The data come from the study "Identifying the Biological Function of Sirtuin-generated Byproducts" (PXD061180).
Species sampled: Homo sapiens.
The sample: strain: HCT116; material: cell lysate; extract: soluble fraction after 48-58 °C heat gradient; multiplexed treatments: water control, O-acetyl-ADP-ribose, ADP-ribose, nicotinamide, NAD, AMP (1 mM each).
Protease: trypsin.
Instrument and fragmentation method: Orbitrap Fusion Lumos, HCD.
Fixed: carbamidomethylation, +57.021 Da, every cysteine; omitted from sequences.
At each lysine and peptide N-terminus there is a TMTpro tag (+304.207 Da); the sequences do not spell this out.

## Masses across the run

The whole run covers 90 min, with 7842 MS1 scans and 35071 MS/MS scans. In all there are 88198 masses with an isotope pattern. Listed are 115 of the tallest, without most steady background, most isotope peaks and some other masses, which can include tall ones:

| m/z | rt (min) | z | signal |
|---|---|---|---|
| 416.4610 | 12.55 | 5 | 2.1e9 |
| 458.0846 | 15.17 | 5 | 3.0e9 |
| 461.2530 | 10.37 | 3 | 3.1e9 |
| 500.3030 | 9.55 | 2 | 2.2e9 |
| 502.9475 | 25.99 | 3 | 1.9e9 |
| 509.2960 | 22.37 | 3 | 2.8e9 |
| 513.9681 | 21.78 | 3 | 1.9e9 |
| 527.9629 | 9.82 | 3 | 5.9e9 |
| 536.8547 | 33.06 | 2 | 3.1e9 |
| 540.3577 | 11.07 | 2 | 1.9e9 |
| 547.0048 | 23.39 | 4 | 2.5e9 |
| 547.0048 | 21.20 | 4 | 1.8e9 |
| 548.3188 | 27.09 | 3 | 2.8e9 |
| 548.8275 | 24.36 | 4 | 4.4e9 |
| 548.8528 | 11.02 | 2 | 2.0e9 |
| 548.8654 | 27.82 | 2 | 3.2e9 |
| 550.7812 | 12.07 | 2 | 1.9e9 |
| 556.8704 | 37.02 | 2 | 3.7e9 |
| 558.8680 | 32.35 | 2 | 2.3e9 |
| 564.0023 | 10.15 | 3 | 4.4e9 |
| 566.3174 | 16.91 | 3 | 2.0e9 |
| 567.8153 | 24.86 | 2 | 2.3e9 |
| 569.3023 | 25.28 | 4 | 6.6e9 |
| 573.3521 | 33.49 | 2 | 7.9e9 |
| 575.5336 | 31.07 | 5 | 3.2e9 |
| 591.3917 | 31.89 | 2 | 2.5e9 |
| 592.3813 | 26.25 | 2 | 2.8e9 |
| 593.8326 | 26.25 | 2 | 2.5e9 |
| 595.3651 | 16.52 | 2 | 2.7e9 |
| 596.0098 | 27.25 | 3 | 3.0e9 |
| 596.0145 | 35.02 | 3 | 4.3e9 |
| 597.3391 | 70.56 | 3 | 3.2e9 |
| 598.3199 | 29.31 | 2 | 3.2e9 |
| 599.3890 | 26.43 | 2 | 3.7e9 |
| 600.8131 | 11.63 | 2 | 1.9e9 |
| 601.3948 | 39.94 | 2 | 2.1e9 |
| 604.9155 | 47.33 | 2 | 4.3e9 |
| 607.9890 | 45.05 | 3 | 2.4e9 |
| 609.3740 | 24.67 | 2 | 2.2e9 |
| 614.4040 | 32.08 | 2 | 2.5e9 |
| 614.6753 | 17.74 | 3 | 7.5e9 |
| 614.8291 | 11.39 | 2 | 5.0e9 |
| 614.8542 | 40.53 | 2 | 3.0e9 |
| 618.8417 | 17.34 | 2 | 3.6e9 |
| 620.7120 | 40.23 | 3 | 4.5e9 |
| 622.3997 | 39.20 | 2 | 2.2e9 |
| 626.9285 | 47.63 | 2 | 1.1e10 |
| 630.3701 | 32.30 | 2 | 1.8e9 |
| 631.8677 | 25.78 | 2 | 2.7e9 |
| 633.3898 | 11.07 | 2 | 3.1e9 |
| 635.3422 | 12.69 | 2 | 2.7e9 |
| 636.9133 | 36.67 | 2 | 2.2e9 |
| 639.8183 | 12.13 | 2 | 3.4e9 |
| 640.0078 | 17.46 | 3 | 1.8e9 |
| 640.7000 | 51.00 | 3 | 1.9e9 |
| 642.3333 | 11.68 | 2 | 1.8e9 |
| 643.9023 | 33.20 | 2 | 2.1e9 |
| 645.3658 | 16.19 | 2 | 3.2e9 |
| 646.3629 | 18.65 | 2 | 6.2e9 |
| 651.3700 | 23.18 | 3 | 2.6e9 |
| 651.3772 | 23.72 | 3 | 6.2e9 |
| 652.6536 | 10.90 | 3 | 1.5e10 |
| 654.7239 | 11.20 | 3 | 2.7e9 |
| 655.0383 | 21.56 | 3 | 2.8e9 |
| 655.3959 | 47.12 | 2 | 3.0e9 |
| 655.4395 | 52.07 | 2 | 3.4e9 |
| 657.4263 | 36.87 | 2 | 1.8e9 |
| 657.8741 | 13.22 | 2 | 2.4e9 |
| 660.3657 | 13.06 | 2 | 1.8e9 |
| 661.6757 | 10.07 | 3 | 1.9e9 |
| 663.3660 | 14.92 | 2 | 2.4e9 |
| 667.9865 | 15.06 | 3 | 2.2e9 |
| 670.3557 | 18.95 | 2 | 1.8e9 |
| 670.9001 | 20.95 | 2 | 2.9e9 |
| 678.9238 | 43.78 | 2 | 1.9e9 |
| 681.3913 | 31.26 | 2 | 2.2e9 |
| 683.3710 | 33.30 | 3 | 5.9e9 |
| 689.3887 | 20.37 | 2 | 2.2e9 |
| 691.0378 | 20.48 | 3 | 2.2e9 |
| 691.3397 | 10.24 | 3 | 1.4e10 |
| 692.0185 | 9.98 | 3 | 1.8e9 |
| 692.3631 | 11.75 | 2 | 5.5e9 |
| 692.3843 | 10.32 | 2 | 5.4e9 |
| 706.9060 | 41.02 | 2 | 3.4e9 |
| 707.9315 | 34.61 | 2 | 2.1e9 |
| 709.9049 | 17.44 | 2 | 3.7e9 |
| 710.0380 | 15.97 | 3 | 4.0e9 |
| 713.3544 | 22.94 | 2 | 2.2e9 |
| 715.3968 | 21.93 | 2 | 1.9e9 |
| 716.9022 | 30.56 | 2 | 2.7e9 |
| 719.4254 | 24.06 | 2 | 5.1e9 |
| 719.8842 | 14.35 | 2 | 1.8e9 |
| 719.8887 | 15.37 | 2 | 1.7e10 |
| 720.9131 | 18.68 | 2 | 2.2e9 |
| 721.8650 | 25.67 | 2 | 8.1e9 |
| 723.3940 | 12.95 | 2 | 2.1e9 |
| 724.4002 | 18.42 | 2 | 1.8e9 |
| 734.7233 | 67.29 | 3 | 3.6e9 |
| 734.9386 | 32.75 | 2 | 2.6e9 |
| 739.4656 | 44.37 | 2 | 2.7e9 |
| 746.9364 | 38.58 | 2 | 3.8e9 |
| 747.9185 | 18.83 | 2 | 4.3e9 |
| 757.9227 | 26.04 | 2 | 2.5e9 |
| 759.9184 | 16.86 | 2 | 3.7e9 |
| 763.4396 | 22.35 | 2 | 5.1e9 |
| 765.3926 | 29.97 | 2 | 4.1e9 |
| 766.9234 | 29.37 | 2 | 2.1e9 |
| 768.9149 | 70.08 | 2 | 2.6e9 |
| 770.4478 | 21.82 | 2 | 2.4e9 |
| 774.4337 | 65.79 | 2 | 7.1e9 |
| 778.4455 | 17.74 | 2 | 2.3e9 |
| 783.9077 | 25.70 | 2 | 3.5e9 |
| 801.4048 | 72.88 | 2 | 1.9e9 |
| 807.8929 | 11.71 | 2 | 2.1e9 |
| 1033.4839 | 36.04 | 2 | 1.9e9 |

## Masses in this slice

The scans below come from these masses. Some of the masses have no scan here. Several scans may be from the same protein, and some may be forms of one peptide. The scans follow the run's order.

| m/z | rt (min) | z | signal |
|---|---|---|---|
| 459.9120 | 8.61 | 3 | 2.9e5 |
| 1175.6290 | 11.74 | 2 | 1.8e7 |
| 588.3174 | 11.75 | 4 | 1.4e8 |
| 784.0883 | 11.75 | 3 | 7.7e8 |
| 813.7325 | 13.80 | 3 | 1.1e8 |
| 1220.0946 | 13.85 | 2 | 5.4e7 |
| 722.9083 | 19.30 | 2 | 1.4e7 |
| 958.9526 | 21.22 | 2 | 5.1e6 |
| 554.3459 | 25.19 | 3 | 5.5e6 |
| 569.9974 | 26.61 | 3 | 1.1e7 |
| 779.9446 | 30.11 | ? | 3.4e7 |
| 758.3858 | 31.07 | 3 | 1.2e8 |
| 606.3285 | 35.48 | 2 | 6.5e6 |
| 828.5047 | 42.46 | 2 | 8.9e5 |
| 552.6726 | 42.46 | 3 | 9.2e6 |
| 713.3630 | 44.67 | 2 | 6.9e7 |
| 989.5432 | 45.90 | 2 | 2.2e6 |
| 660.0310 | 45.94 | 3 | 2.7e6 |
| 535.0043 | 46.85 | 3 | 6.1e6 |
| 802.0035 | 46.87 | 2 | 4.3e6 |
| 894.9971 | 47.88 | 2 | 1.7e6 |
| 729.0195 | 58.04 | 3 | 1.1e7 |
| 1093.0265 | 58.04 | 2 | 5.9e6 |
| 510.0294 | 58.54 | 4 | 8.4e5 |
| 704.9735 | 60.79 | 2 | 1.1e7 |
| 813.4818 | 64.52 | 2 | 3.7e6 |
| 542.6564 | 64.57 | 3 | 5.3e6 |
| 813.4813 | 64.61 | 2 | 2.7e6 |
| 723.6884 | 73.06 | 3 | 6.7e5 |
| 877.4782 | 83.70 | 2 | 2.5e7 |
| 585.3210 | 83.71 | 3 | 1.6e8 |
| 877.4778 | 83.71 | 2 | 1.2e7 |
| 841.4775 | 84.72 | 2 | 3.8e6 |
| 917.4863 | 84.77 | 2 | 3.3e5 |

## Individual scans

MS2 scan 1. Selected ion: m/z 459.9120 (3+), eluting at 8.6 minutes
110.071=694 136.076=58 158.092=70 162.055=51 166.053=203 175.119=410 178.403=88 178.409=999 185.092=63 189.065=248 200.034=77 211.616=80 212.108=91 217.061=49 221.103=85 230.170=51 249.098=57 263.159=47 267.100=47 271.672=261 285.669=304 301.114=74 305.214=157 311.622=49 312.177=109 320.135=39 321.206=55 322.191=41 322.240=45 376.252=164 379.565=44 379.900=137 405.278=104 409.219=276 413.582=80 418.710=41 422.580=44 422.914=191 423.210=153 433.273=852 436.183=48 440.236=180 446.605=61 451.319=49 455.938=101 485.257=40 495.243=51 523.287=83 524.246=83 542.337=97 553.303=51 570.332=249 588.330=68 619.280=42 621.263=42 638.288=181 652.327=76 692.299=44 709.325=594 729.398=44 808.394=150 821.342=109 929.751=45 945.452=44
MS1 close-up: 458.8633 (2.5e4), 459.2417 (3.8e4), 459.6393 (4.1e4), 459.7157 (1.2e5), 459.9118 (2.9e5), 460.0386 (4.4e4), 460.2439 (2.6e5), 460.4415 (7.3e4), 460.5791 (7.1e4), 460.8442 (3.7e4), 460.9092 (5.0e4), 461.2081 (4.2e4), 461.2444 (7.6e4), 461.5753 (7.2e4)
Assigned peaks:
m/z 110.071: H immonium
m/z 136.076: Y immonium
m/z 158.092: y1-NH3
m/z 175.119: y1
m/z 285.669: b2^2
m/z 301.114: internal AND
m/z 305.214: whole tag
m/z 405.278: a1
m/z 409.219: y3
m/z 433.273: b1
m/z 485.257: b6^2
m/z 524.246: y4
m/z 542.337: a2
m/z 553.303: b2-NH3
m/z 570.332: b2
m/z 621.263: y5-NH3
m/z 638.288: y5
m/z 692.299: y6-NH3
m/z 709.325: y6
m/z 808.394: y7
m/z 945.452: y8
Putative peptide: QHVANDYAR, near certain, 99%
From: Lysosomal alpha-mannosidase (MAN2B1, O00754)

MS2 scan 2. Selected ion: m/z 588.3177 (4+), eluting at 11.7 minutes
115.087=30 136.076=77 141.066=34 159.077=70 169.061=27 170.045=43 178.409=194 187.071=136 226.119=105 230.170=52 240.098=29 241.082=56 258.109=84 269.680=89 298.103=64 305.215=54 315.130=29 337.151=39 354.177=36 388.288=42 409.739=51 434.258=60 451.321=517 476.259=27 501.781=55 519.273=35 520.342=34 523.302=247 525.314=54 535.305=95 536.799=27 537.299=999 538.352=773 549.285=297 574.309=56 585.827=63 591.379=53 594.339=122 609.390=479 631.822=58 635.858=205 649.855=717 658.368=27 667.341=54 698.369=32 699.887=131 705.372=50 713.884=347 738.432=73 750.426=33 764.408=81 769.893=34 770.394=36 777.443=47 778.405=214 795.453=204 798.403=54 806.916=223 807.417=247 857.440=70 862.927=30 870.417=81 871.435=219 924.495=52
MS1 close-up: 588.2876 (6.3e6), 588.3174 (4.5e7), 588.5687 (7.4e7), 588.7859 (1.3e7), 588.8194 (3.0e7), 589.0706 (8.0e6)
Assigned peaks:
m/z 141.066: internal SA-H2O
m/z 159.077: internal SA
m/z 169.061: internal EG-H2O
m/z 187.071: internal EG
m/z 226.119: internal PQ
m/z 240.098: internal QE-H2O
m/z 258.109: internal QE
m/z 269.680: y2^2
m/z 305.215: whole tag
m/z 315.130: internal QEG
m/z 354.177: internal PQQ
m/z 409.739: b4^2
m/z 434.258: b1
m/z 451.321: y1
m/z 501.781: b6^2
m/z 520.342: y2-H2O
m/z 537.299: b7^2
m/z 538.352: y2
m/z 549.285: b2
m/z 585.827: b8^2
m/z 591.379: y3-H2O
m/z 609.390: y3
m/z 649.855: b9^2
m/z 705.372: b10-NH3^2
m/z 713.884: b10^2
m/z 738.432: y4
m/z 769.893: b11-NH3^2
m/z 770.394: b11-NH3^2 iso1
m/z 777.443: y5-H2O
m/z 778.405: b11^2
m/z 795.453: y5
m/z 798.403: b12-NH3^2
m/z 806.916: b12^2
m/z 807.417: b12^2 iso1
m/z 862.927: b13-NH3^2
m/z 871.435: b13^2
m/z 924.495: y6
Putative peptide: EDLRPSAPQQEGEASK, near certain, 99%
From: Gamma-synuclein (SNCG, O76070)

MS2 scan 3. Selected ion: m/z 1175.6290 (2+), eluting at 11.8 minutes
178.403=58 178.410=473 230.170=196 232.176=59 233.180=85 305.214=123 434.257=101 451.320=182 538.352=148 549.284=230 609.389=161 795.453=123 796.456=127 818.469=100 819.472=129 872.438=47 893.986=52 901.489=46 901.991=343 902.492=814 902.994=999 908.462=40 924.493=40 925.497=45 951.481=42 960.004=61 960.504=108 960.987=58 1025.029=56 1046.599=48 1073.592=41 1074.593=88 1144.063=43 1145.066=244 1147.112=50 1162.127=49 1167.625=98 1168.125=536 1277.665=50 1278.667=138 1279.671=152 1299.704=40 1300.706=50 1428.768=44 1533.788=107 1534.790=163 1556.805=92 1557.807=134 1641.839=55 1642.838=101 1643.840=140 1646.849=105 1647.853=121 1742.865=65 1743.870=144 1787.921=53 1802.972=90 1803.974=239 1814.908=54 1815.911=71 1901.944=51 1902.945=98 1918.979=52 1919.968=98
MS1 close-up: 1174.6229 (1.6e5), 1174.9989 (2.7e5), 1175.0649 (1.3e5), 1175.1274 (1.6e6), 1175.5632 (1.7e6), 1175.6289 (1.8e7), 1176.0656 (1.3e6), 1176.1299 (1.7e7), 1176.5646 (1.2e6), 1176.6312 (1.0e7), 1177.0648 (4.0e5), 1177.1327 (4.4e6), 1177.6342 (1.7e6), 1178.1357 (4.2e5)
The same neutral mass as scan 2, at another charge and at about the same time. Shared peaks include that scan's b1, b2, y1, y2, y3, y5 and y6.
Assigned peaks:
m/z 305.214: whole tag
m/z 434.257: b1
m/z 451.320: y1
m/z 538.352: y2
m/z 549.284: b2
m/z 609.389: y3
m/z 795.453: y5
m/z 796.456: y5 iso1
m/z 818.469: b4
m/z 901.489: y14^2
m/z 924.493: y6
m/z 925.497: y6 iso1
m/z 1073.592: b7
m/z 1277.665: y9
Putative peptide: EDLRPSAPQQEGEASK, very likely, 90%
From: Gamma-synuclein (SNCG, O76070)

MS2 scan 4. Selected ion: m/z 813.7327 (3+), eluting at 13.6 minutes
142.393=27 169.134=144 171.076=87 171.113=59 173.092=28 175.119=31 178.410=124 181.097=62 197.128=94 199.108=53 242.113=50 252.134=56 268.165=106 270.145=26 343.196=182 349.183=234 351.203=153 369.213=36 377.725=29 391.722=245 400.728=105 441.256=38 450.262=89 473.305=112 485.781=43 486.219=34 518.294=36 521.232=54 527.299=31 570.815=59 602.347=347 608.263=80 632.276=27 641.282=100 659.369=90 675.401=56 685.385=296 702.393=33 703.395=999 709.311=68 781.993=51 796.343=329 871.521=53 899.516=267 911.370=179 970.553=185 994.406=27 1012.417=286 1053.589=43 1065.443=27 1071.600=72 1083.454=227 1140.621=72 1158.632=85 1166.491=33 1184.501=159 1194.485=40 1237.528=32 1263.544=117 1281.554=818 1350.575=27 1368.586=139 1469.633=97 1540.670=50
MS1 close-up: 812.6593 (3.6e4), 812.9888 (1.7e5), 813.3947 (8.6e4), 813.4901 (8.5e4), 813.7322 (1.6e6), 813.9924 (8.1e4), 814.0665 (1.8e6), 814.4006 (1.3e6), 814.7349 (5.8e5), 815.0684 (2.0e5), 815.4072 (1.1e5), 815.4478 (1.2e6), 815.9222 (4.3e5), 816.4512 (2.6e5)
Assigned peaks:
m/z 169.134: internal PV-CO
m/z 171.113: internal VA
m/z 173.092: internal AT
m/z 175.119: y1
m/z 181.097: internal TP-H2O
m/z 197.128: internal PV
m/z 199.108: internal TP
m/z 252.134: internal PTA-H2O
m/z 268.165: internal PVA
m/z 270.145: internal PTA
m/z 349.183: y3
m/z 369.213: internal TPVA
m/z 473.305: b2
m/z 486.219: internal PTATD
m/z 521.232: y5
m/z 602.347: b3
m/z 608.263: y6
m/z 632.276: y13-H2O^2
m/z 641.282: y13^2
m/z 675.401: a4
m/z 685.385: b4-H2O
m/z 703.395: b4
m/z 709.311: y7
m/z 796.343: y8
m/z 871.521: a6
m/z 899.516: b6
m/z 911.370: y9
m/z 970.553: b7
m/z 994.406: y10-H2O
m/z 1012.417: y10
m/z 1053.589: b8-H2O
m/z 1065.443: y11-H2O
m/z 1071.600: b8
m/z 1083.454: y11
m/z 1140.621: b9-H2O
m/z 1158.632: b9
m/z 1166.491: y12-H2O
m/z 1184.501: y12
m/z 1263.544: y13-H2O
m/z 1281.554: y13
m/z 1350.575: y14-H2O
m/z 1368.586: y14
m/z 1469.633: y15
m/z 1540.670: y16
Putative peptide: PAETPVATSPTATDSTSGDSSR, near certain, 99%
From: UV excision repair protein RAD23 homolog B (RAD23B, P54727)

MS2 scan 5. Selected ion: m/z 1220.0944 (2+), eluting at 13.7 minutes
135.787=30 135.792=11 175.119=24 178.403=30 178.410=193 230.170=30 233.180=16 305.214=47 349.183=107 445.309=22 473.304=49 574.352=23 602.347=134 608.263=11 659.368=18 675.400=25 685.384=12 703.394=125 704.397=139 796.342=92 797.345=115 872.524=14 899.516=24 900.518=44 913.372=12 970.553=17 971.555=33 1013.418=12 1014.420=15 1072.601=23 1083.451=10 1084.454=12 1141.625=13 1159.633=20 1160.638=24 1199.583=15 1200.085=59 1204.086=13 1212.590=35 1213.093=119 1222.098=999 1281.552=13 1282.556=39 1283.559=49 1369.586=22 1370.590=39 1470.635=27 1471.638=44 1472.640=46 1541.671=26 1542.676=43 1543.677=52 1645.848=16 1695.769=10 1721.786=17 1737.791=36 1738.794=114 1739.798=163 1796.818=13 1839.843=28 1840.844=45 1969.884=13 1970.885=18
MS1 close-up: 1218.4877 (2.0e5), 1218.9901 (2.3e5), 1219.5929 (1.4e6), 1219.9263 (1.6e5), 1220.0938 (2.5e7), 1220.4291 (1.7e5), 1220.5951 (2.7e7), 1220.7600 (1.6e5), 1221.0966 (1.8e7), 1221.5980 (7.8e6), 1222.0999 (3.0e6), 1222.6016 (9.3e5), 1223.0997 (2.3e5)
Same neutral mass as scan 4, in a different charge state and at about the same time. The peaks in common include that scan's b6, b7, y1, y3, y6, y8, y11 and y13.
Assigned peaks:
m/z 175.119: y1
m/z 305.214: whole tag
m/z 349.183: y3
m/z 445.309: a2
m/z 473.304: b2
m/z 574.352: a3
m/z 602.347: b3
m/z 608.263: y6
m/z 675.400: a4
m/z 685.384: b4-H2O
m/z 703.394: b4
m/z 796.342: y8
m/z 899.516: b6
m/z 970.553: b7
m/z 1083.451: y11
m/z 1084.454: y11 iso1
m/z 1281.552: y13
Putative peptide: PAETPVATSPTATDSTSGDSSR, near certain, 99%
From: UV excision repair protein RAD23 homolog B (RAD23B, P54727)

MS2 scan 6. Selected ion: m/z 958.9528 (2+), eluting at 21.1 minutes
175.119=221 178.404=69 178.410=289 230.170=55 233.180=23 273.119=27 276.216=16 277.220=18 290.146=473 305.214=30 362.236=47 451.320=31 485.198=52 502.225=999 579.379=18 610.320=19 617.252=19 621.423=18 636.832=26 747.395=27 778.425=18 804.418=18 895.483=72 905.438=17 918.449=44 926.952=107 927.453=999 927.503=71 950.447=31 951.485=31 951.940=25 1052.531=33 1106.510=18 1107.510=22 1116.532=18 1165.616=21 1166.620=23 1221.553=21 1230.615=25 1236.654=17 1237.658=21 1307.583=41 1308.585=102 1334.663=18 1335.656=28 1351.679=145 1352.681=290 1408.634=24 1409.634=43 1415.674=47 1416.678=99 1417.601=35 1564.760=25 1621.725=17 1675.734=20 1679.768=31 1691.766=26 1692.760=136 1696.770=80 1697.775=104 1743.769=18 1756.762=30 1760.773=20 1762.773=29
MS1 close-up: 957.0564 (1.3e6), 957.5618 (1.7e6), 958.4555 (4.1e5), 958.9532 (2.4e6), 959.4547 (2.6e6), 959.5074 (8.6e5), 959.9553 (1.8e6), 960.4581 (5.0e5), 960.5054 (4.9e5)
Assigned peaks:
m/z 175.119: y1
m/z 273.119: y2-NH3
m/z 290.146: y2
m/z 305.214: whole tag
m/z 362.236: b1
m/z 485.198: y4-NH3
m/z 502.225: y4
m/z 610.320: b3
m/z 617.252: y5
m/z 747.395: b5-CH4SO
m/z 804.418: b6-CH4SO
m/z 926.952: prec-CH4SO^2
m/z 950.447: prec-NH3^2
m/z 951.485: b7-CH4SO
m/z 1052.531: b8-CH4SO
m/z 1106.510: y10
m/z 1107.510: y10 iso1
m/z 1116.532: b8
m/z 1165.616: b9-CH4SO
m/z 1166.620: b9-CH4SO iso1
m/z 1236.654: b10-CH4SO
m/z 1237.658: b10-CH4SO iso1
m/z 1307.583: y12
m/z 1351.679: b11-CH4SO
m/z 1408.634: y13
m/z 1415.674: b11
Putative peptide: GM[+15.9949]TSNGFTIADPDDR, near certain, 99%
From: RNA-binding protein RO60 (RO60, P10155)

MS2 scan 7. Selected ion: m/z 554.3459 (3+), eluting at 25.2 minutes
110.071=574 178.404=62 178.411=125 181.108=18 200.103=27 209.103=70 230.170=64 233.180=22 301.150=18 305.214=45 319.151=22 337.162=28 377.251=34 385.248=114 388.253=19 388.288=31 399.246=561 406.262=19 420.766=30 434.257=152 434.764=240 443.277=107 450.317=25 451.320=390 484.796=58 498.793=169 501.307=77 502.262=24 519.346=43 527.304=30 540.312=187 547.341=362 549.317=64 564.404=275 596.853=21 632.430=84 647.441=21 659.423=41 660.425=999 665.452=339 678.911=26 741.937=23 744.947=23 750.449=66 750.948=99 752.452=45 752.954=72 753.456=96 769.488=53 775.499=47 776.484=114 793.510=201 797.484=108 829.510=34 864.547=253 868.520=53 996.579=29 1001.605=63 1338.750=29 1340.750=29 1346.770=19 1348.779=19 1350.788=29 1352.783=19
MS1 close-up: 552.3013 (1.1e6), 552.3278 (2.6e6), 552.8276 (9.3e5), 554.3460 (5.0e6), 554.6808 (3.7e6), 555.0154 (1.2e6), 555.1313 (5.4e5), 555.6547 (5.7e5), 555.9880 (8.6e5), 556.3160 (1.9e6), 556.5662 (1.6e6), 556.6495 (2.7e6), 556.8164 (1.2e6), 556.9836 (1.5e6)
Assigned peaks:
m/z 110.071: H immonium
m/z 181.108: internal HA-CO
m/z 200.103: internal AQ
m/z 209.103: internal HA
m/z 301.150: internal AQT
m/z 305.214: whole tag
m/z 337.162: internal HAQ
m/z 388.253: y4-H2O^2
m/z 399.246: b4^2
m/z 406.262: a1
m/z 434.257: b1
m/z 434.764: b5^2
m/z 451.320: y1
m/z 498.793: b6^2
m/z 501.307: y6^2
m/z 519.346: a2
m/z 540.312: b7-H2O^2
m/z 547.341: b2
m/z 549.317: b7^2
m/z 564.404: y2
m/z 596.853: b8-H2O^2
m/z 632.430: a3
m/z 647.441: y3-H2O
m/z 660.425: b3
m/z 665.452: y3
m/z 769.488: a4
m/z 775.499: y4-H2O
m/z 776.484: y4-NH3
m/z 793.510: y4
m/z 797.484: b4
m/z 864.547: y5
m/z 868.520: b5
m/z 996.579: b6
m/z 1001.605: y6
Putative peptide: EILHAQTLK, near certain, 99%
From: Ras-specific guanine nucleotide-releasing factor RalGPS2 (RALGPS2, Q86X27)

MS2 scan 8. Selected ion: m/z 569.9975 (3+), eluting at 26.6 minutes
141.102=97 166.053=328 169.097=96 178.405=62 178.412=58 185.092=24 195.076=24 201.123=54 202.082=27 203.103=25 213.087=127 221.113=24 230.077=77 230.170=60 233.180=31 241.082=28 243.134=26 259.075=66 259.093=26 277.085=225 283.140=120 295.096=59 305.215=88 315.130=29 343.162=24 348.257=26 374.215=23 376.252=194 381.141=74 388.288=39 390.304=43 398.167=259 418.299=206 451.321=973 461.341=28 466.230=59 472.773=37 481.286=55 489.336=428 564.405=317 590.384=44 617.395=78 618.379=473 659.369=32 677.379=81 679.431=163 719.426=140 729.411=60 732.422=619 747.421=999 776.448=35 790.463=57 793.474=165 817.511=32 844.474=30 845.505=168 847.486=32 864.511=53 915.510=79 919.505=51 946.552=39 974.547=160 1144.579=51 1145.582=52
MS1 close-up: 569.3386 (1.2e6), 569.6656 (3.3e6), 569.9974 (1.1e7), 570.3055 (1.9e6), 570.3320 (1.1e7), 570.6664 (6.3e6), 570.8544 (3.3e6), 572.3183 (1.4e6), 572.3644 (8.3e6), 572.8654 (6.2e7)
Assigned peaks:
m/z 141.102: internal PA-CO
m/z 169.097: internal PA
m/z 202.082: internal ND-CO
m/z 230.077: internal ND
m/z 241.082: internal EE-H2O
m/z 243.134: internal LE
m/z 259.093: internal EE
m/z 283.140: internal PAN
m/z 305.215: whole tag
m/z 343.162: internal NDI
m/z 348.257: a1
m/z 376.252: b1
m/z 398.167: internal PAND
m/z 451.321: y1
m/z 461.341: a2
m/z 472.773: y6-NH3^2
m/z 481.286: y6^2
m/z 489.336: b2
m/z 564.405: y2
m/z 590.384: a3
m/z 618.379: b3
m/z 679.431: y3
m/z 719.426: a4
m/z 729.411: b4-H2O
m/z 747.421: b4
m/z 776.448: y4-NH3
m/z 793.474: y4
m/z 844.474: b5
m/z 847.486: y5-NH3
m/z 864.511: y5
m/z 915.510: b6
m/z 1144.579: b8
m/z 1145.582: b8 iso1
Putative peptide: ALEEPANDIK, near certain, 99%
From: Endothelial cell-selective adhesion molecule (ESAM, Q96AP7)

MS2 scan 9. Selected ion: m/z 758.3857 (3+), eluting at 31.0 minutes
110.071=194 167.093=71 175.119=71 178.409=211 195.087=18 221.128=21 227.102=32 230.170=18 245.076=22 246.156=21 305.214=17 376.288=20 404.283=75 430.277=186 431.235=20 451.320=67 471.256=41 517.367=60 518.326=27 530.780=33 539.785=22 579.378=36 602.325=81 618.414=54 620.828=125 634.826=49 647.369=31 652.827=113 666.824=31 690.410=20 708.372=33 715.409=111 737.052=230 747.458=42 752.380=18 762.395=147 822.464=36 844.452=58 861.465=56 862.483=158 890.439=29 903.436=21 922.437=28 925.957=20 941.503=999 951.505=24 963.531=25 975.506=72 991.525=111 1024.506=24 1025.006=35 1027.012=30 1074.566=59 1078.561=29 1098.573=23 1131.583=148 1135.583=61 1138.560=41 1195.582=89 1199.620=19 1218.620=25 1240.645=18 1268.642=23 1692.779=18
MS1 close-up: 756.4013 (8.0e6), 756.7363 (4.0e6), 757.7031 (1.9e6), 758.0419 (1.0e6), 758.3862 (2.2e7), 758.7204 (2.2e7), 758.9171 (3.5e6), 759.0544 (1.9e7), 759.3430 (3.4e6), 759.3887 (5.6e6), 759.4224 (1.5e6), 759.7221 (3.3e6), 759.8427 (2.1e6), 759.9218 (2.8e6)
Assigned peaks:
m/z 110.071: H immonium
m/z 167.093: internal GH-CO
m/z 175.119: y1
m/z 195.087: internal GH
m/z 227.102: internal PE
m/z 245.076: internal ED
m/z 246.156: y2
m/z 305.214: whole tag
m/z 376.288: a1
m/z 404.283: b1
m/z 430.277: y4
m/z 471.256: y9^2
m/z 517.367: b2
m/z 530.780: y10-H2O^2
m/z 539.785: y10^2
m/z 602.325: y6
m/z 618.414: b3
m/z 666.824: b9^2
m/z 715.409: y7
m/z 737.052: prec-CH4SO^3
m/z 747.458: b4
m/z 752.380: prec-H2O^3
m/z 844.452: y8
m/z 862.483: b5
m/z 922.437: b14^2
m/z 941.503: y9
m/z 963.531: a6
m/z 991.525: b6
m/z 1074.566: b7-CH4SO
m/z 1078.561: y10
m/z 1131.583: b8-CH4SO
m/z 1135.583: y11
m/z 1138.560: b7
m/z 1195.582: b8
m/z 1218.620: y12-CH4SO
m/z 1268.642: b9-CH4SO
m/z 1692.779: y16-CH4SO
Putative peptide: VLTEDEM[+15.9949]GHPEIGDAIAR, near certain, 99%
From: Farnesyl pyrophosphate synthase (FDPS, P14324)

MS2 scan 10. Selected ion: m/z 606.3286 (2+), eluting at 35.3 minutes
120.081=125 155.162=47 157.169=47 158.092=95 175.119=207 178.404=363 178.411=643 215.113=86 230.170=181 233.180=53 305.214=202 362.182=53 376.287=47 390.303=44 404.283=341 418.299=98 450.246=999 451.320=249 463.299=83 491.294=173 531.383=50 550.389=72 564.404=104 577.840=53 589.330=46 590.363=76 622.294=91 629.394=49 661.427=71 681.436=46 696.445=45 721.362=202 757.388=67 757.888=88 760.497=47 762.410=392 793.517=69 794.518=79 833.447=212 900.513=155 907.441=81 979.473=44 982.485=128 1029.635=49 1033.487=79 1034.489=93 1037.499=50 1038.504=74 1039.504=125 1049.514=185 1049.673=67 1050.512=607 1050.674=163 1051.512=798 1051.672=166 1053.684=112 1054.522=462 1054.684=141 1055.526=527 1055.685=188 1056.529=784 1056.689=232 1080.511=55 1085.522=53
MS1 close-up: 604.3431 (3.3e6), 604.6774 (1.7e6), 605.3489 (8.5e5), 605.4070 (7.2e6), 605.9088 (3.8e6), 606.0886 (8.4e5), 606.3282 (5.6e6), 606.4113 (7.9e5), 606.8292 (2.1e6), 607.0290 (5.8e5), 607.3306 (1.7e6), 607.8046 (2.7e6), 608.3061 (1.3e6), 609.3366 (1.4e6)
Assigned peaks:
m/z 120.081: F immonium
m/z 158.092: y1-NH3
m/z 175.119: y1
m/z 215.113: y2-NH3
m/z 305.214: whole tag
m/z 362.182: y3-NH3
m/z 450.246: y4
m/z 463.299: a1
m/z 491.294: b1
m/z 590.363: b2
m/z 622.294: y6
m/z 721.362: y7
m/z 762.410: b4
m/z 833.447: b5
Putative peptide: WVGDAFGR, near certain, 99%
From: H(+)/Cl(-) exchange transporter 3 (CLCN3, P51790)

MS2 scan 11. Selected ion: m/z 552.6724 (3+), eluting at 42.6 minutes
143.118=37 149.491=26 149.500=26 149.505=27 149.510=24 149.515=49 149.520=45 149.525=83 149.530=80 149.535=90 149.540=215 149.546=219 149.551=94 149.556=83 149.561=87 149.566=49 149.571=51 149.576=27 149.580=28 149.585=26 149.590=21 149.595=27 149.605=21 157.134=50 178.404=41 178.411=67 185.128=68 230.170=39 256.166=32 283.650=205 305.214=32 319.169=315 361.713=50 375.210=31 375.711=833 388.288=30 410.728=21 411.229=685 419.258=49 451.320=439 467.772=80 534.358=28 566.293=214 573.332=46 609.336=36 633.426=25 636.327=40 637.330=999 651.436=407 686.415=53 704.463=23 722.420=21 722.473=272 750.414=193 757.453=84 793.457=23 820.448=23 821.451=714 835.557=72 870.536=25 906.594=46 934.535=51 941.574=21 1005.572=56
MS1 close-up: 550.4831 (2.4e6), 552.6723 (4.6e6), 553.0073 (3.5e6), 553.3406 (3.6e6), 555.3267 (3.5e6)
Assigned peaks:
m/z 157.134: internal AL-CO
m/z 185.128: internal AL
m/z 256.166: internal ALA
m/z 305.214: whole tag
m/z 419.258: b2
m/z 451.320: y1
m/z 534.358: y2-H2O
m/z 566.293: b3
m/z 573.332: b4-CH4SO
m/z 609.336: a4
m/z 633.426: y3-H2O
m/z 637.330: b4
m/z 651.436: y3
m/z 686.415: b5-CH4SO
m/z 704.463: y4-H2O
m/z 722.420: a5
m/z 722.473: y4
m/z 750.414: b5
m/z 757.453: b6-CH4SO
m/z 793.457: a6
m/z 821.451: b6
m/z 835.557: y5
m/z 870.536: b7-CH4SO
m/z 906.594: y6
m/z 934.535: b7
m/z 941.574: b8-CH4SO
m/z 1005.572: b8
Putative peptide: GGM[+15.9949]ALALAVTK, near certain, 99%
From: RNA-binding protein RO60 (RO60, P10155)

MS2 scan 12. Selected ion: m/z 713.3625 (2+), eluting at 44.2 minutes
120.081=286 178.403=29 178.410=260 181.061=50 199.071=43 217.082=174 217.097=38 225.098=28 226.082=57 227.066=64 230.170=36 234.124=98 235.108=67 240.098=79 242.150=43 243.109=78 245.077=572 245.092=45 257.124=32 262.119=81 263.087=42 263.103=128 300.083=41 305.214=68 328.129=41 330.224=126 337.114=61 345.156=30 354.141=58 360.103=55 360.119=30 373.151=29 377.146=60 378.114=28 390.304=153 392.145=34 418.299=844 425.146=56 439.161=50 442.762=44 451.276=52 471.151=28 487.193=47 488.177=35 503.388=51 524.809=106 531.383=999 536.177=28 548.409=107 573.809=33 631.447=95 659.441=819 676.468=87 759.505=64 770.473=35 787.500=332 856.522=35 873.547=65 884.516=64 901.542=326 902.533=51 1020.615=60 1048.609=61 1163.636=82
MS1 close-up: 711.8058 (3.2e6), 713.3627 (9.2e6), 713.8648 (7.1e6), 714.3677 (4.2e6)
Assigned peaks:
m/z 120.081: F immonium
m/z 234.124: internal NF-CO
m/z 235.108: internal FD-CO
m/z 242.150: internal LQ
m/z 243.109: internal QN
m/z 245.077: y2-H2O
m/z 257.124: internal QQ
m/z 262.119: internal NF
m/z 263.087: y2
m/z 263.103: internal FD
m/z 305.214: whole tag
m/z 360.103: y3-H2O
m/z 377.146: internal NFD
m/z 378.114: y3
m/z 390.304: a1
m/z 392.145: internal FDE
m/z 418.299: b1
m/z 503.388: a2
m/z 531.383: b2
m/z 631.447: a3
m/z 659.441: b3
m/z 759.505: a4
m/z 770.473: b4-NH3
m/z 787.500: b4
m/z 873.547: a5
m/z 884.516: b5-NH3
m/z 901.542: b5
m/z 1020.615: a6
m/z 1048.609: b6
m/z 1163.636: b7
Putative peptide: LLQQNFDED, near certain, 99%
From: UV excision repair protein RAD23 homolog B (RAD23B, P54727)

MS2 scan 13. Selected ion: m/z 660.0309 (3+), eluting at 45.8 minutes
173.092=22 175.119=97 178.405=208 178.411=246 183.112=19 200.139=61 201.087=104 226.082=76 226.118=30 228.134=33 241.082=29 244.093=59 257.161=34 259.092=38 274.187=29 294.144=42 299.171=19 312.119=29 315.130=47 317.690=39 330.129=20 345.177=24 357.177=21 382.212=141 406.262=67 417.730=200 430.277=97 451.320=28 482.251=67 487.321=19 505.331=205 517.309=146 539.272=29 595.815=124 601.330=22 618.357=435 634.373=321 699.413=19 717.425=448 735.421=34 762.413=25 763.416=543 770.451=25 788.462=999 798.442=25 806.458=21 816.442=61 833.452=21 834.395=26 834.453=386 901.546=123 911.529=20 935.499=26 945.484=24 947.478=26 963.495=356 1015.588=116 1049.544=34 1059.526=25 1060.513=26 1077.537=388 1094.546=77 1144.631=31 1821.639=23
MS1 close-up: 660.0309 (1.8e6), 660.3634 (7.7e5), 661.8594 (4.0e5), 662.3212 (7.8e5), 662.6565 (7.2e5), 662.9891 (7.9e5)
Assigned peaks:
m/z 173.092: internal EA-CO
m/z 175.119: y1
m/z 200.139: internal NI-CO
m/z 201.087: internal EA
m/z 226.082: internal EN-H2O
m/z 228.134: internal NI
m/z 241.082: internal EE-H2O
m/z 244.093: internal EN
m/z 257.161: y2-NH3
m/z 259.092: internal EE
m/z 274.187: y2
m/z 299.171: internal NIA
m/z 312.119: internal EEA-H2O
m/z 315.130: internal AEN
m/z 330.129: internal EEA
m/z 345.177: internal VTSG
m/z 357.177: internal ENI
m/z 406.262: b1
m/z 430.277: y4
m/z 487.321: b2-H2O
m/z 505.331: b2
m/z 517.309: y5
m/z 601.330: y6-NH3
m/z 618.357: y6
m/z 634.373: b3
m/z 699.413: y7-H2O
m/z 717.425: y7
m/z 735.421: a4
m/z 763.416: b4
m/z 770.451: y8-H2O
m/z 788.462: y8
m/z 806.458: a5
m/z 816.442: b5-H2O
m/z 834.453: b5
m/z 901.546: y9
m/z 935.499: a6
m/z 945.484: b6-H2O
m/z 963.495: b6
m/z 1015.588: y10
m/z 1049.544: a7
m/z 1059.526: b7-H2O
m/z 1060.513: b7-NH3
m/z 1077.537: b7
m/z 1144.631: y11
Putative peptide: TVEEAENIAVTSGVVR, near certain, 99%
From: Gamma-synuclein (SNCG, O76070)

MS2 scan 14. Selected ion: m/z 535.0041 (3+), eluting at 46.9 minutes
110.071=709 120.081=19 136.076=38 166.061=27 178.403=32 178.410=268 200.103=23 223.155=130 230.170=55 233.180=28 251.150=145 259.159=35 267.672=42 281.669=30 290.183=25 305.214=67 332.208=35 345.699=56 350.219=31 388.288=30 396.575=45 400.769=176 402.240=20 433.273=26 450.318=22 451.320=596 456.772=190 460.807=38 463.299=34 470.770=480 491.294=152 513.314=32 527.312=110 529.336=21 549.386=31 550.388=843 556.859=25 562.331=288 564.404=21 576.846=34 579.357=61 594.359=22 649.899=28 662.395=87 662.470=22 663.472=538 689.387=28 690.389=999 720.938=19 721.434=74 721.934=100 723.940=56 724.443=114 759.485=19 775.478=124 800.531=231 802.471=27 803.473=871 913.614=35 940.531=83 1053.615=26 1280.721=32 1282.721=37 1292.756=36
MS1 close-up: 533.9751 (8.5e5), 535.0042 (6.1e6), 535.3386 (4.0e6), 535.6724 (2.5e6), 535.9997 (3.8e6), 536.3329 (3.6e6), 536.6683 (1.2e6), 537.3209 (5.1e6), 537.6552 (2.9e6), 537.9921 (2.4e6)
Assigned peaks:
m/z 110.071: H immonium
m/z 200.103: internal AQ
m/z 223.155: internal IH-CO
m/z 251.150: internal IH
m/z 305.214: whole tag
m/z 350.219: internal HLV
m/z 400.769: y4^2
m/z 451.320: y1
m/z 463.299: a1
m/z 470.770: b5^2
m/z 491.294: b1
m/z 527.312: b6^2
m/z 550.388: y2
m/z 556.859: y7^2
m/z 562.331: b2
m/z 576.846: b7^2
m/z 662.395: a3
m/z 663.472: y3
m/z 690.389: b3
m/z 775.478: a4
m/z 800.531: y4
m/z 803.473: b4
m/z 913.614: y5
m/z 940.531: b5
m/z 1053.615: b6
Putative peptide: WAQIHLVK, near certain, 99%
From: Lysosomal alpha-mannosidase (MAN2B1, O00754)

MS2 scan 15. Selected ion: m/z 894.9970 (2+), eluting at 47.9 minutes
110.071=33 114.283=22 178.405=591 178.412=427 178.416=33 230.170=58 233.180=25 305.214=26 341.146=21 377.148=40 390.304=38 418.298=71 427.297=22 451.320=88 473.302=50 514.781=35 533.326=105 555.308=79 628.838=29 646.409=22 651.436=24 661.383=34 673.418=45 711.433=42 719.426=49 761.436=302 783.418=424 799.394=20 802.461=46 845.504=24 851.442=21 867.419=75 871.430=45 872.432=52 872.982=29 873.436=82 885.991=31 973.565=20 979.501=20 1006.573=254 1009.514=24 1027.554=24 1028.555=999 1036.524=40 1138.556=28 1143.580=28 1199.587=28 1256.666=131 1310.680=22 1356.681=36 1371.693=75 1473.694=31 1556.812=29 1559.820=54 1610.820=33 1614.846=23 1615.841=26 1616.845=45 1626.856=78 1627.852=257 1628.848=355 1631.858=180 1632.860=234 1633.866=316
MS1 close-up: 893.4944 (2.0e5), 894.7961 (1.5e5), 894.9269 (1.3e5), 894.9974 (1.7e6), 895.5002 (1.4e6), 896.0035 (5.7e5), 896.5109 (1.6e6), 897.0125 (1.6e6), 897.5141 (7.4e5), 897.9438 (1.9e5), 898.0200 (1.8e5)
Assigned peaks:
m/z 305.214: whole tag
m/z 390.304: a1
m/z 418.298: b1
m/z 451.320: y1
m/z 514.781: y6^2
m/z 533.326: b2
m/z 628.838: y8^2
m/z 646.409: b3
m/z 651.436: y3
m/z 761.436: b4
m/z 885.991: prec-H2O^2
m/z 1009.514: b6
m/z 1028.555: y6
m/z 1138.556: b7
m/z 1143.580: y7
m/z 1256.666: y8
m/z 1371.693: y9
Putative peptide: IDIDPEETVK with a sodium ion in place of a proton (+21.982 Da); the site is not settled, very likely, 90%
From: UV excision repair protein RAD23 homolog B (RAD23B, P54727)

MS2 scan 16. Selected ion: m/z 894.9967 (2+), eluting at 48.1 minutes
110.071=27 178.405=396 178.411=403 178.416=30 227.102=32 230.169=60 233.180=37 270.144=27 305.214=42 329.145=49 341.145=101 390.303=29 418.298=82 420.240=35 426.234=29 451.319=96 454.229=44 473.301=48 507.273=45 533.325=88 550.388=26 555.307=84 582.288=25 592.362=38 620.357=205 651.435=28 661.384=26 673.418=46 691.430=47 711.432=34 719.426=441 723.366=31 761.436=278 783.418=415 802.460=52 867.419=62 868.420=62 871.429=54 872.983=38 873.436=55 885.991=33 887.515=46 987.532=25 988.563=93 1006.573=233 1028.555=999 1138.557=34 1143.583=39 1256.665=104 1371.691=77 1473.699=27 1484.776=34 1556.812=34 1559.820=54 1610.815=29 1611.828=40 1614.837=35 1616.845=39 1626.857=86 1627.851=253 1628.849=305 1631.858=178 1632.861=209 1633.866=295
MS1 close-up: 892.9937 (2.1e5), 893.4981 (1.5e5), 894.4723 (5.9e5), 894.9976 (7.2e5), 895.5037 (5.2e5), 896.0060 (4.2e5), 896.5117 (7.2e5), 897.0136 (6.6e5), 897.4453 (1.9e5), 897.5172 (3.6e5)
The same precursor as scan 15 and at about the same time. A modification may sit on another residue here, which would move the fragments between the two sites. Shared peaks include scan 15's b4, b7, y1, y3, y6, y7, y8 and y9.
Assigned peaks:
m/z 305.214: whole tag
m/z 390.303: a1
m/z 418.298: b1
m/z 451.319: y1
m/z 533.325: b2
m/z 550.388: y2
m/z 651.435: y3
m/z 761.436: b4
m/z 802.460: y4
m/z 885.991: prec-H2O^2
m/z 987.532: b6
m/z 1028.555: y6
m/z 1138.557: b7
m/z 1143.583: y7
m/z 1256.665: y8
m/z 1371.691: y9
Putative peptide: IDIDPEETVK and a sodium ion in place of a proton (+21.982 Da), position not fixed by the fragments, very likely, 90%
From: UV excision repair protein RAD23 homolog B (RAD23B, P54727)

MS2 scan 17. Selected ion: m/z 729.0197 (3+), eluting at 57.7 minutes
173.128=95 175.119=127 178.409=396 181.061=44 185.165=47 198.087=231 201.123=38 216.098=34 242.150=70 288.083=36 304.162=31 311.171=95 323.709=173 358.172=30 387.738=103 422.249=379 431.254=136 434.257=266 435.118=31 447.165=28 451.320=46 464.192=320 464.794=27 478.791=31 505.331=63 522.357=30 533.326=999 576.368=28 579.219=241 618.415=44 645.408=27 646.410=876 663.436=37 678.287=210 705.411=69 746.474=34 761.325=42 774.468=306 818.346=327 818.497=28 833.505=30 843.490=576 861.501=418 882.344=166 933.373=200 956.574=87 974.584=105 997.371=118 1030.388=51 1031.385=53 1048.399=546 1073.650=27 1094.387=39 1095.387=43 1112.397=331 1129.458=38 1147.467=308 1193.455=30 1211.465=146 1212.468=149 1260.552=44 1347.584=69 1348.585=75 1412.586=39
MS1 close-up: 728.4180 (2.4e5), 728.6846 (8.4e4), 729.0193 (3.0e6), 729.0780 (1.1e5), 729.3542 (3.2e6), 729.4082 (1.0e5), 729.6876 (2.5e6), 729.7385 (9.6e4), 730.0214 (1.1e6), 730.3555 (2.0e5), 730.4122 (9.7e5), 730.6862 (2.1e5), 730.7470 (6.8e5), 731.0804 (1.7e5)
Assigned peaks:
m/z 173.128: internal SL-CO
m/z 175.119: y1
m/z 198.087: internal QS-H2O
m/z 201.123: internal SL
m/z 216.098: internal QS
m/z 242.150: internal LQ
m/z 288.083: internal DDG
m/z 304.162: y2
m/z 434.257: b1
m/z 435.118: internal DDGM[+15.9949]
m/z 447.165: y3-NH3
m/z 464.192: y3
m/z 505.331: a2
m/z 533.326: b2
m/z 579.219: y4
m/z 618.415: a3
m/z 646.410: b3
m/z 678.287: y5
m/z 746.474: a4
m/z 761.325: y13-H2O^2
m/z 774.468: b4
m/z 818.346: y14-NH3^2
m/z 833.505: a5
m/z 843.490: b5-H2O
m/z 861.501: b5
m/z 882.344: y7
m/z 933.373: y8-CH4SO
m/z 956.574: b6-H2O
m/z 974.584: b6
m/z 997.371: y8
m/z 1048.399: y9-CH4SO
m/z 1073.650: b7
m/z 1094.387: y9-H2O
m/z 1095.387: y9-H2O iso1
m/z 1112.397: y9
m/z 1147.467: y10-CH4SO
m/z 1193.455: y10-H2O
m/z 1211.465: y10
m/z 1212.468: y10 iso1
m/z 1260.552: y11-CH4SO
m/z 1347.584: y12-CH4SO
m/z 1348.585: y12-CH4SO iso1
Putative peptide: EVLQSLVDDGM[+15.9949]VDCER, near certain, 99%
From: Meiotic nuclear division protein 1 homolog (MND1, Q9BWT6)

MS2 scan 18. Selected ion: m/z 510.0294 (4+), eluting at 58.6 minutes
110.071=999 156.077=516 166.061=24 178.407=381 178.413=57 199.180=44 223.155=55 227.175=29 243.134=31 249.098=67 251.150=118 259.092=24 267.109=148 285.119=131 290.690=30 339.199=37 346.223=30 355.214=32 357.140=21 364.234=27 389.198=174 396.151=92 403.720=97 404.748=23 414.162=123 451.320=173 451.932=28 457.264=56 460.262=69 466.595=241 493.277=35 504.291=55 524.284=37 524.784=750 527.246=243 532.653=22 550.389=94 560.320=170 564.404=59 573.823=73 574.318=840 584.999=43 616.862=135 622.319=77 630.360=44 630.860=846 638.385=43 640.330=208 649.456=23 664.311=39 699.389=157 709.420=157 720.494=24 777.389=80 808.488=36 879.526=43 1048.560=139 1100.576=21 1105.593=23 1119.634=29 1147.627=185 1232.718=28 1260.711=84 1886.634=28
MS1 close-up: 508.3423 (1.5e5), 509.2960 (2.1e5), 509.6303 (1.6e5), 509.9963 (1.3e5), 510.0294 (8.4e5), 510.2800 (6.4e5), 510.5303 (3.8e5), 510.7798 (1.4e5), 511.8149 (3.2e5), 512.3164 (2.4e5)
Assigned peaks:
m/z 110.071: H immonium
m/z 156.077: y1
m/z 199.180: internal LI-CO
m/z 223.155: internal IH-CO
m/z 227.175: internal LI
m/z 243.134: internal EL
m/z 251.150: internal IH
m/z 259.092: internal EE
m/z 267.109: y2-H2O
m/z 285.119: y2
m/z 339.199: b3^2
m/z 364.234: internal IHL
m/z 389.198: y6^2
m/z 396.151: y3-H2O
m/z 403.720: b4^2
m/z 414.162: y3
m/z 460.262: b5^2
m/z 466.595: b9^3
m/z 493.277: internal HLIE
m/z 504.291: b10^3
m/z 524.784: b6^2
m/z 527.246: y4
m/z 574.318: b7^2
m/z 584.999: b12^3
m/z 622.319: y5-H2O
m/z 630.860: b8^2
m/z 640.330: y5
m/z 699.389: b9^2
m/z 777.389: y6
m/z 1048.560: b6
m/z 1100.576: y9-H2O
m/z 1119.634: a7
m/z 1147.627: b7
m/z 1232.718: a8
m/z 1260.711: b8
Putative peptide: TRDELEVIHLIEEH, near certain, 99%
From: RNA-binding protein RO60 (RO60, P10155)

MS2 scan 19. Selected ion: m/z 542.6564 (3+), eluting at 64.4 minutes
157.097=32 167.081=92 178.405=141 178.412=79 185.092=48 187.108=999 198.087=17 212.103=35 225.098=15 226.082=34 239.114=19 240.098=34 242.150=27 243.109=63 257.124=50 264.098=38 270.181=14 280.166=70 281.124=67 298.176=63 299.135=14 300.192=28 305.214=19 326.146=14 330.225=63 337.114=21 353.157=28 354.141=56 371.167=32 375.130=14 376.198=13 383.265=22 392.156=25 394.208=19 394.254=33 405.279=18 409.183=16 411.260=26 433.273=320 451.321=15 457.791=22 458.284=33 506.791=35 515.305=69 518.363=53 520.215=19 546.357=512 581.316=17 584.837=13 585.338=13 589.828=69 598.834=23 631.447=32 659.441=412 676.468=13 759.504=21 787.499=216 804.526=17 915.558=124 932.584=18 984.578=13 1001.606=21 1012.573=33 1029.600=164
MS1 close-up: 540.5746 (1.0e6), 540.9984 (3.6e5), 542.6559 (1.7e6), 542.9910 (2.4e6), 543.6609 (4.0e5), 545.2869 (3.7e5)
Assigned peaks:
m/z 157.097: internal PS-CO
m/z 167.081: internal PS-H2O
m/z 185.092: internal PS
m/z 187.108: y2
m/z 212.103: internal NP
m/z 242.150: internal IQ
m/z 243.109: internal QN
m/z 257.124: internal QQ
m/z 280.166: internal PSL-H2O
m/z 281.124: internal NPS-H2O
m/z 298.176: internal PSL
m/z 299.135: internal NPS
m/z 300.192: y3
m/z 305.214: whole tag
m/z 371.167: internal QQN
m/z 405.279: a1
m/z 411.260: internal PSLL
m/z 433.273: b1
m/z 518.363: a2
m/z 546.357: b2
m/z 631.447: a3
m/z 659.441: b3
m/z 759.504: a4
m/z 787.499: b4
m/z 915.558: b5
m/z 1001.606: a6
m/z 1012.573: b6-NH3
m/z 1029.600: b6
Putative peptide: QIIQQNPSLLPA, near certain, 99%
From: UV excision repair protein RAD23 homolog B (RAD23B, P54727)

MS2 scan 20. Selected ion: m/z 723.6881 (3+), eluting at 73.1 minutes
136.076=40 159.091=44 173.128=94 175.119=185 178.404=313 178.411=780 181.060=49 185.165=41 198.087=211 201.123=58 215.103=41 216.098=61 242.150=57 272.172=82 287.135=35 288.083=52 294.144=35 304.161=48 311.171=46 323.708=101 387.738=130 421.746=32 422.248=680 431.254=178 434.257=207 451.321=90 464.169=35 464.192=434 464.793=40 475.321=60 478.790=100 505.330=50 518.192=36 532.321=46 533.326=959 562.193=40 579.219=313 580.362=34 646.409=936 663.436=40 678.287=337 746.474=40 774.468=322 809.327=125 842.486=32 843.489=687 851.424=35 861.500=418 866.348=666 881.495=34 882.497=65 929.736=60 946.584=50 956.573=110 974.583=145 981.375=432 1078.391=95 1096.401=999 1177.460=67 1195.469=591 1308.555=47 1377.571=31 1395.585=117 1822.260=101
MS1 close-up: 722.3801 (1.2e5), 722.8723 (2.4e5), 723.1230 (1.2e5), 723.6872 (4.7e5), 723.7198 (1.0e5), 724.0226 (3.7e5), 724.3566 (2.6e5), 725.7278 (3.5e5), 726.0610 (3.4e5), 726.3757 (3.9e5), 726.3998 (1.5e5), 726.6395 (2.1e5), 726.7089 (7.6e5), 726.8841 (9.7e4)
Relative to scan 17, this peptide measures about 15.99 Da lighter. Recurring here: scan 17's b4, b5, b6, y1, y2, y3, y4 and y5. Moved by the same mass: that scan's y7 to 866.348, y8 to 981.375, y9 to 1096.401, y10 to 1195.469.
Assigned peaks:
m/z 173.128: internal SL-CO
m/z 175.119: y1
m/z 198.087: internal QS-H2O
m/z 201.123: internal SL
m/z 215.103: internal VD
m/z 216.098: internal QS
m/z 242.150: internal LQ
m/z 287.135: y2-NH3
m/z 288.083: internal DDG
m/z 304.161: y2
m/z 434.257: b1
m/z 464.192: y3
m/z 505.330: a2
m/z 533.326: b2
m/z 562.193: y4-NH3
m/z 579.219: y4
m/z 646.409: b3
m/z 678.287: y5
m/z 746.474: a4
m/z 774.468: b4
m/z 809.327: y6
m/z 843.489: b5-H2O
m/z 861.500: b5
m/z 866.348: y7
m/z 946.584: a6
m/z 956.573: b6-H2O
m/z 974.583: b6
m/z 981.375: y8
m/z 1078.391: y9-H2O
m/z 1096.401: y9
m/z 1177.460: y10-H2O
m/z 1195.469: y10
m/z 1308.555: y11
m/z 1377.571: y12-H2O
m/z 1395.585: y12
Putative peptide: EVLQSLVDDGMVDCER, near certain, 99%
From: Meiotic nuclear division protein 1 homolog (MND1, Q9BWT6)

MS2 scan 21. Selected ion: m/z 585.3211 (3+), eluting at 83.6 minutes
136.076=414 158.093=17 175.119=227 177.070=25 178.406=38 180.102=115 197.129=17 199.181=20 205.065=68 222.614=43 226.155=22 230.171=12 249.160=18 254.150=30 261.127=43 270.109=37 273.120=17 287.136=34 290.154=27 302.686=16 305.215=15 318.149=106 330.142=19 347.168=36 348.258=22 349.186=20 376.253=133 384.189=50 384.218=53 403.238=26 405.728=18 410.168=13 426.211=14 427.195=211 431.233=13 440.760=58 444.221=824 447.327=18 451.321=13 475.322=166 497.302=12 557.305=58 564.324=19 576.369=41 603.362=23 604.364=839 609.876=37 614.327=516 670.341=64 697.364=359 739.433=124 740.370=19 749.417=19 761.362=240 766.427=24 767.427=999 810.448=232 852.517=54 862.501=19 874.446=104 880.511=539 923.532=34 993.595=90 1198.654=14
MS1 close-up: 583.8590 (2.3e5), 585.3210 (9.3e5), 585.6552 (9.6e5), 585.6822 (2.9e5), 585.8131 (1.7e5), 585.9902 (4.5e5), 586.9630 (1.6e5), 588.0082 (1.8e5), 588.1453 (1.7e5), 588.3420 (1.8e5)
Assigned peaks:
m/z 136.076: Y immonium
m/z 158.093: y1-NH3
m/z 175.119: y1
m/z 177.070: internal M[+15.9949]G-CO
m/z 205.065: internal M[+15.9949]G
m/z 222.614: y4^2
m/z 261.127: internal LM[+15.9949]
m/z 270.109: internal PGD
m/z 273.120: y2-NH3
m/z 305.215: whole tag
m/z 318.149: internal LM[+15.9949]G
m/z 330.142: y3-NH3
m/z 347.168: y3
m/z 348.258: a1
m/z 376.253: b1
m/z 426.211: y4-H2O
m/z 427.195: y4-NH3
m/z 431.233: internal LLM[+15.9949]G
m/z 444.221: y4
m/z 447.327: a2
m/z 475.322: b2
m/z 557.305: y5
m/z 576.369: a3
m/z 604.364: b3
m/z 614.327: y6
m/z 697.364: y7-CH4SO
m/z 739.433: a4
m/z 749.417: b4-H2O
m/z 761.362: y7
m/z 767.427: b4
m/z 810.448: y8-CH4SO
m/z 852.517: a5
m/z 862.501: b5-H2O
m/z 874.446: y8
m/z 880.511: b5
m/z 923.532: y9-CH4SO
m/z 993.595: b6
Putative peptide: AVEYLLM[+15.9949]GIPGDR, near certain, 99%
From: UV excision repair protein RAD23 homolog B (RAD23B, P54727)

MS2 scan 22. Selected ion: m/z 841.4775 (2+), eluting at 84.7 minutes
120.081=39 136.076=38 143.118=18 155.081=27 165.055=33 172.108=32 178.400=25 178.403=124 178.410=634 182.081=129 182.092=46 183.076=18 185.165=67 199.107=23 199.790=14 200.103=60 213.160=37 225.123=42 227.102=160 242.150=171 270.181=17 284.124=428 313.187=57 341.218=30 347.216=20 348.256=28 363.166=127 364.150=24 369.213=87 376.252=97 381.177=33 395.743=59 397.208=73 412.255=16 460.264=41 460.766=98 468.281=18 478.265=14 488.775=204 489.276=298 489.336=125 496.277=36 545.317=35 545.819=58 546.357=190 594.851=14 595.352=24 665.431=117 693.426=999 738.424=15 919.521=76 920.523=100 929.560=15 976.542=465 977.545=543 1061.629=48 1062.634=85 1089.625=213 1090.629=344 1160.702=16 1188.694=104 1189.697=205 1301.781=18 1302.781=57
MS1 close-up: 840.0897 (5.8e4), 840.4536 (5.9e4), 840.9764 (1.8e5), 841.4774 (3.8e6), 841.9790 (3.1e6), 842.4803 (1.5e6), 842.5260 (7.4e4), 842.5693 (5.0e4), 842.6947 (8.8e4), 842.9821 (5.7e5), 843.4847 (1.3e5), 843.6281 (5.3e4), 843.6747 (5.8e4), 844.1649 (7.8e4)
Assigned peaks:
m/z 120.081: F immonium
m/z 136.076: Y immonium
m/z 182.081: y1
m/z 270.181: internal GLV
m/z 284.124: internal PEG
m/z 313.187: internal IQA
m/z 341.218: internal VIQ
m/z 348.256: a1
m/z 363.166: y3-H2O
m/z 364.150: y3-NH3
m/z 376.252: b1
m/z 381.177: y3
m/z 397.208: internal PEGL
m/z 412.255: internal VIQA
m/z 489.336: b2
m/z 496.277: internal PEGLV
m/z 546.357: b3
m/z 665.431: a4
m/z 693.426: b4
m/z 919.521: b6
m/z 976.542: b7
m/z 977.545: b7 iso1
m/z 1061.629: a8
m/z 1089.625: b8
m/z 1160.702: a9
m/z 1188.694: b9
m/z 1301.781: b10
Putative peptide: ALGFPEGLVIQAY, near certain, 99%
From: UV excision repair protein RAD23 homolog B (RAD23B, P54727)

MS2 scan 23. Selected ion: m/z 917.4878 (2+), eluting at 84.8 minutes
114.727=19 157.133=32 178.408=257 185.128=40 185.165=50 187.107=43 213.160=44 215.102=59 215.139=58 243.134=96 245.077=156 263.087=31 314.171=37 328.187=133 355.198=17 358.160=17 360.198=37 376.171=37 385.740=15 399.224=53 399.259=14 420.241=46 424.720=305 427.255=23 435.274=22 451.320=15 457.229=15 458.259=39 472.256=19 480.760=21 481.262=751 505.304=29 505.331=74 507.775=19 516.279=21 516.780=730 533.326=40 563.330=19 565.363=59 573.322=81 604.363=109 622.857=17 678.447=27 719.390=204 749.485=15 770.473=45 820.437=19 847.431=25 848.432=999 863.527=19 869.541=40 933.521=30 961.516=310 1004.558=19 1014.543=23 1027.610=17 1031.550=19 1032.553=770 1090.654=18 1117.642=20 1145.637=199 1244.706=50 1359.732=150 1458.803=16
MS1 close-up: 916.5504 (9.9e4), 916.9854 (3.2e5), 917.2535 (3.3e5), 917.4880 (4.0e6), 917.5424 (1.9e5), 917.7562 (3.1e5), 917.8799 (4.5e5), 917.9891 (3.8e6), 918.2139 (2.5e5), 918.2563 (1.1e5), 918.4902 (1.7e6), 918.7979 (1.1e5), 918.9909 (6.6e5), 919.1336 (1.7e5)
Assigned peaks: nothing assigned
Putative peptide: unassigned
Seems to contain ions of: TVPPAVTGITFLSGGQSEEEASINLNAINK [z=4] - y1 451.320, b2 505.331, y2 565.363, y3 678.447, y4 749.485, b5 770.473, y5 863.527, b6 869.541, b8 1027.610, y7 1090.654

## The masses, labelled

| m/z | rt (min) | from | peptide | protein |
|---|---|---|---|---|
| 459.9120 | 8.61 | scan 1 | QHVANDYAR | MAN2B1 |
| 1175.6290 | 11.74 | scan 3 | EDLRPSAPQQEGEASK | SNCG |
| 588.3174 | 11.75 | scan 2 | EDLRPSAPQQEGEASK | SNCG |
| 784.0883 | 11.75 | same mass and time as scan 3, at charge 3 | EDLRPSAPQQEGEASK | SNCG |
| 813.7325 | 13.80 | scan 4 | PAETPVATSPTATDSTSGDSSR | RAD23B |
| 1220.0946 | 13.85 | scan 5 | PAETPVATSPTATDSTSGDSSR | RAD23B |
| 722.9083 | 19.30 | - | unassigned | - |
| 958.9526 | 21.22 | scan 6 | GM[+15.9949]TSNGFTIADPDDR | RO60 |
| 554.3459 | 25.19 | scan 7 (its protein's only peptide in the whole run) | EILHAQTLK | RALGPS2 (rests on one peptide) |
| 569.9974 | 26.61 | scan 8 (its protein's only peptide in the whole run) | ALEEPANDIK | ESAM (rests on one peptide) |
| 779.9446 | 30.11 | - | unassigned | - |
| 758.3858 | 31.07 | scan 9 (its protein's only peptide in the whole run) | VLTEDEM[+15.9949]GHPEIGDAIAR | FDPS (rests on one peptide) |
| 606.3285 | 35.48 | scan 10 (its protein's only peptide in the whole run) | WVGDAFGR | CLCN3 (rests on one peptide) |
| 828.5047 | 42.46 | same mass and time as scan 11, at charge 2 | GGM[+15.9949]ALALAVTK | RO60 |
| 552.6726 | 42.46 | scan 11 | GGM[+15.9949]ALALAVTK | RO60 |
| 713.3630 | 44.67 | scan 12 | LLQQNFDED | RAD23B |
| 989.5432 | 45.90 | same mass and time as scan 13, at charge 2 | TVEEAENIAVTSGVVR | SNCG |
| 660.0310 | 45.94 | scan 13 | TVEEAENIAVTSGVVR | SNCG |
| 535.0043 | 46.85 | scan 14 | WAQIHLVK | MAN2B1 |
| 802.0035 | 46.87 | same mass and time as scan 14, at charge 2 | WAQIHLVK | MAN2B1 |
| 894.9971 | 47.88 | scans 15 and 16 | IDIDPEETVK and a sodium ion in place of a proton (+21.982 Da), position not fixed by the fragments | RAD23B |
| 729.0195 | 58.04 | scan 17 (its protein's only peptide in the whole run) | EVLQSLVDDGM[+15.9949]VDCER | MND1 (rests on one peptide) |
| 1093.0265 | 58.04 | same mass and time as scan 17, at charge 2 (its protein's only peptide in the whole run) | EVLQSLVDDGM[+15.9949]VDCER | MND1 (rests on one peptide) |
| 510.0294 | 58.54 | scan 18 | TRDELEVIHLIEEH | RO60 |
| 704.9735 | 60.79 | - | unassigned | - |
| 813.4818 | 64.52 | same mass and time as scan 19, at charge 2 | QIIQQNPSLLPA | RAD23B |
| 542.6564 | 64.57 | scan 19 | QIIQQNPSLLPA | RAD23B |
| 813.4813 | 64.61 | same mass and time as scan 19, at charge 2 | QIIQQNPSLLPA | RAD23B |
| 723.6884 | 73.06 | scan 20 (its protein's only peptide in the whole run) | EVLQSLVDDGMVDCER | MND1 (rests on one peptide) |
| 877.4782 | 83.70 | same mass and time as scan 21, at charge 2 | AVEYLLM[+15.9949]GIPGDR | RAD23B |
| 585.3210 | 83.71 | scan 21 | AVEYLLM[+15.9949]GIPGDR | RAD23B |
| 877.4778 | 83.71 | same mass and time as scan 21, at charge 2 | AVEYLLM[+15.9949]GIPGDR | RAD23B |
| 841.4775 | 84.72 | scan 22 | ALGFPEGLVIQAY | RAD23B |
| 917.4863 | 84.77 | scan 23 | unassigned | - |

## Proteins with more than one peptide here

- Scans 1 and 14: 2 peptides of Lysosomal alpha-mannosidase (MAN2B1, O00754). These scans cover residues 455-463 and 675-682 of its 1011 residues.
- Scans 2, 3 and 13: 2 peptides of Gamma-synuclein (SNCG, O76070). These scans cover residues 81-96 and 98-113 of its 127 residues.
- Scans 4, 5, 12, 15, 16, 19, 21 and 22: 6 peptides of UV excision repair protein RAD23 homolog B (RAD23B, P54727). These scans cover residues 15-24, 152-173, 221-233, 290-301, 375-387 and 401-409 of its 409 residues.
- Scans 6, 11 and 18: 3 peptides of RNA-binding protein RO60 (RO60, P10155). These scans cover residues 160-170, 238-251 and 500-514 of its 538 residues.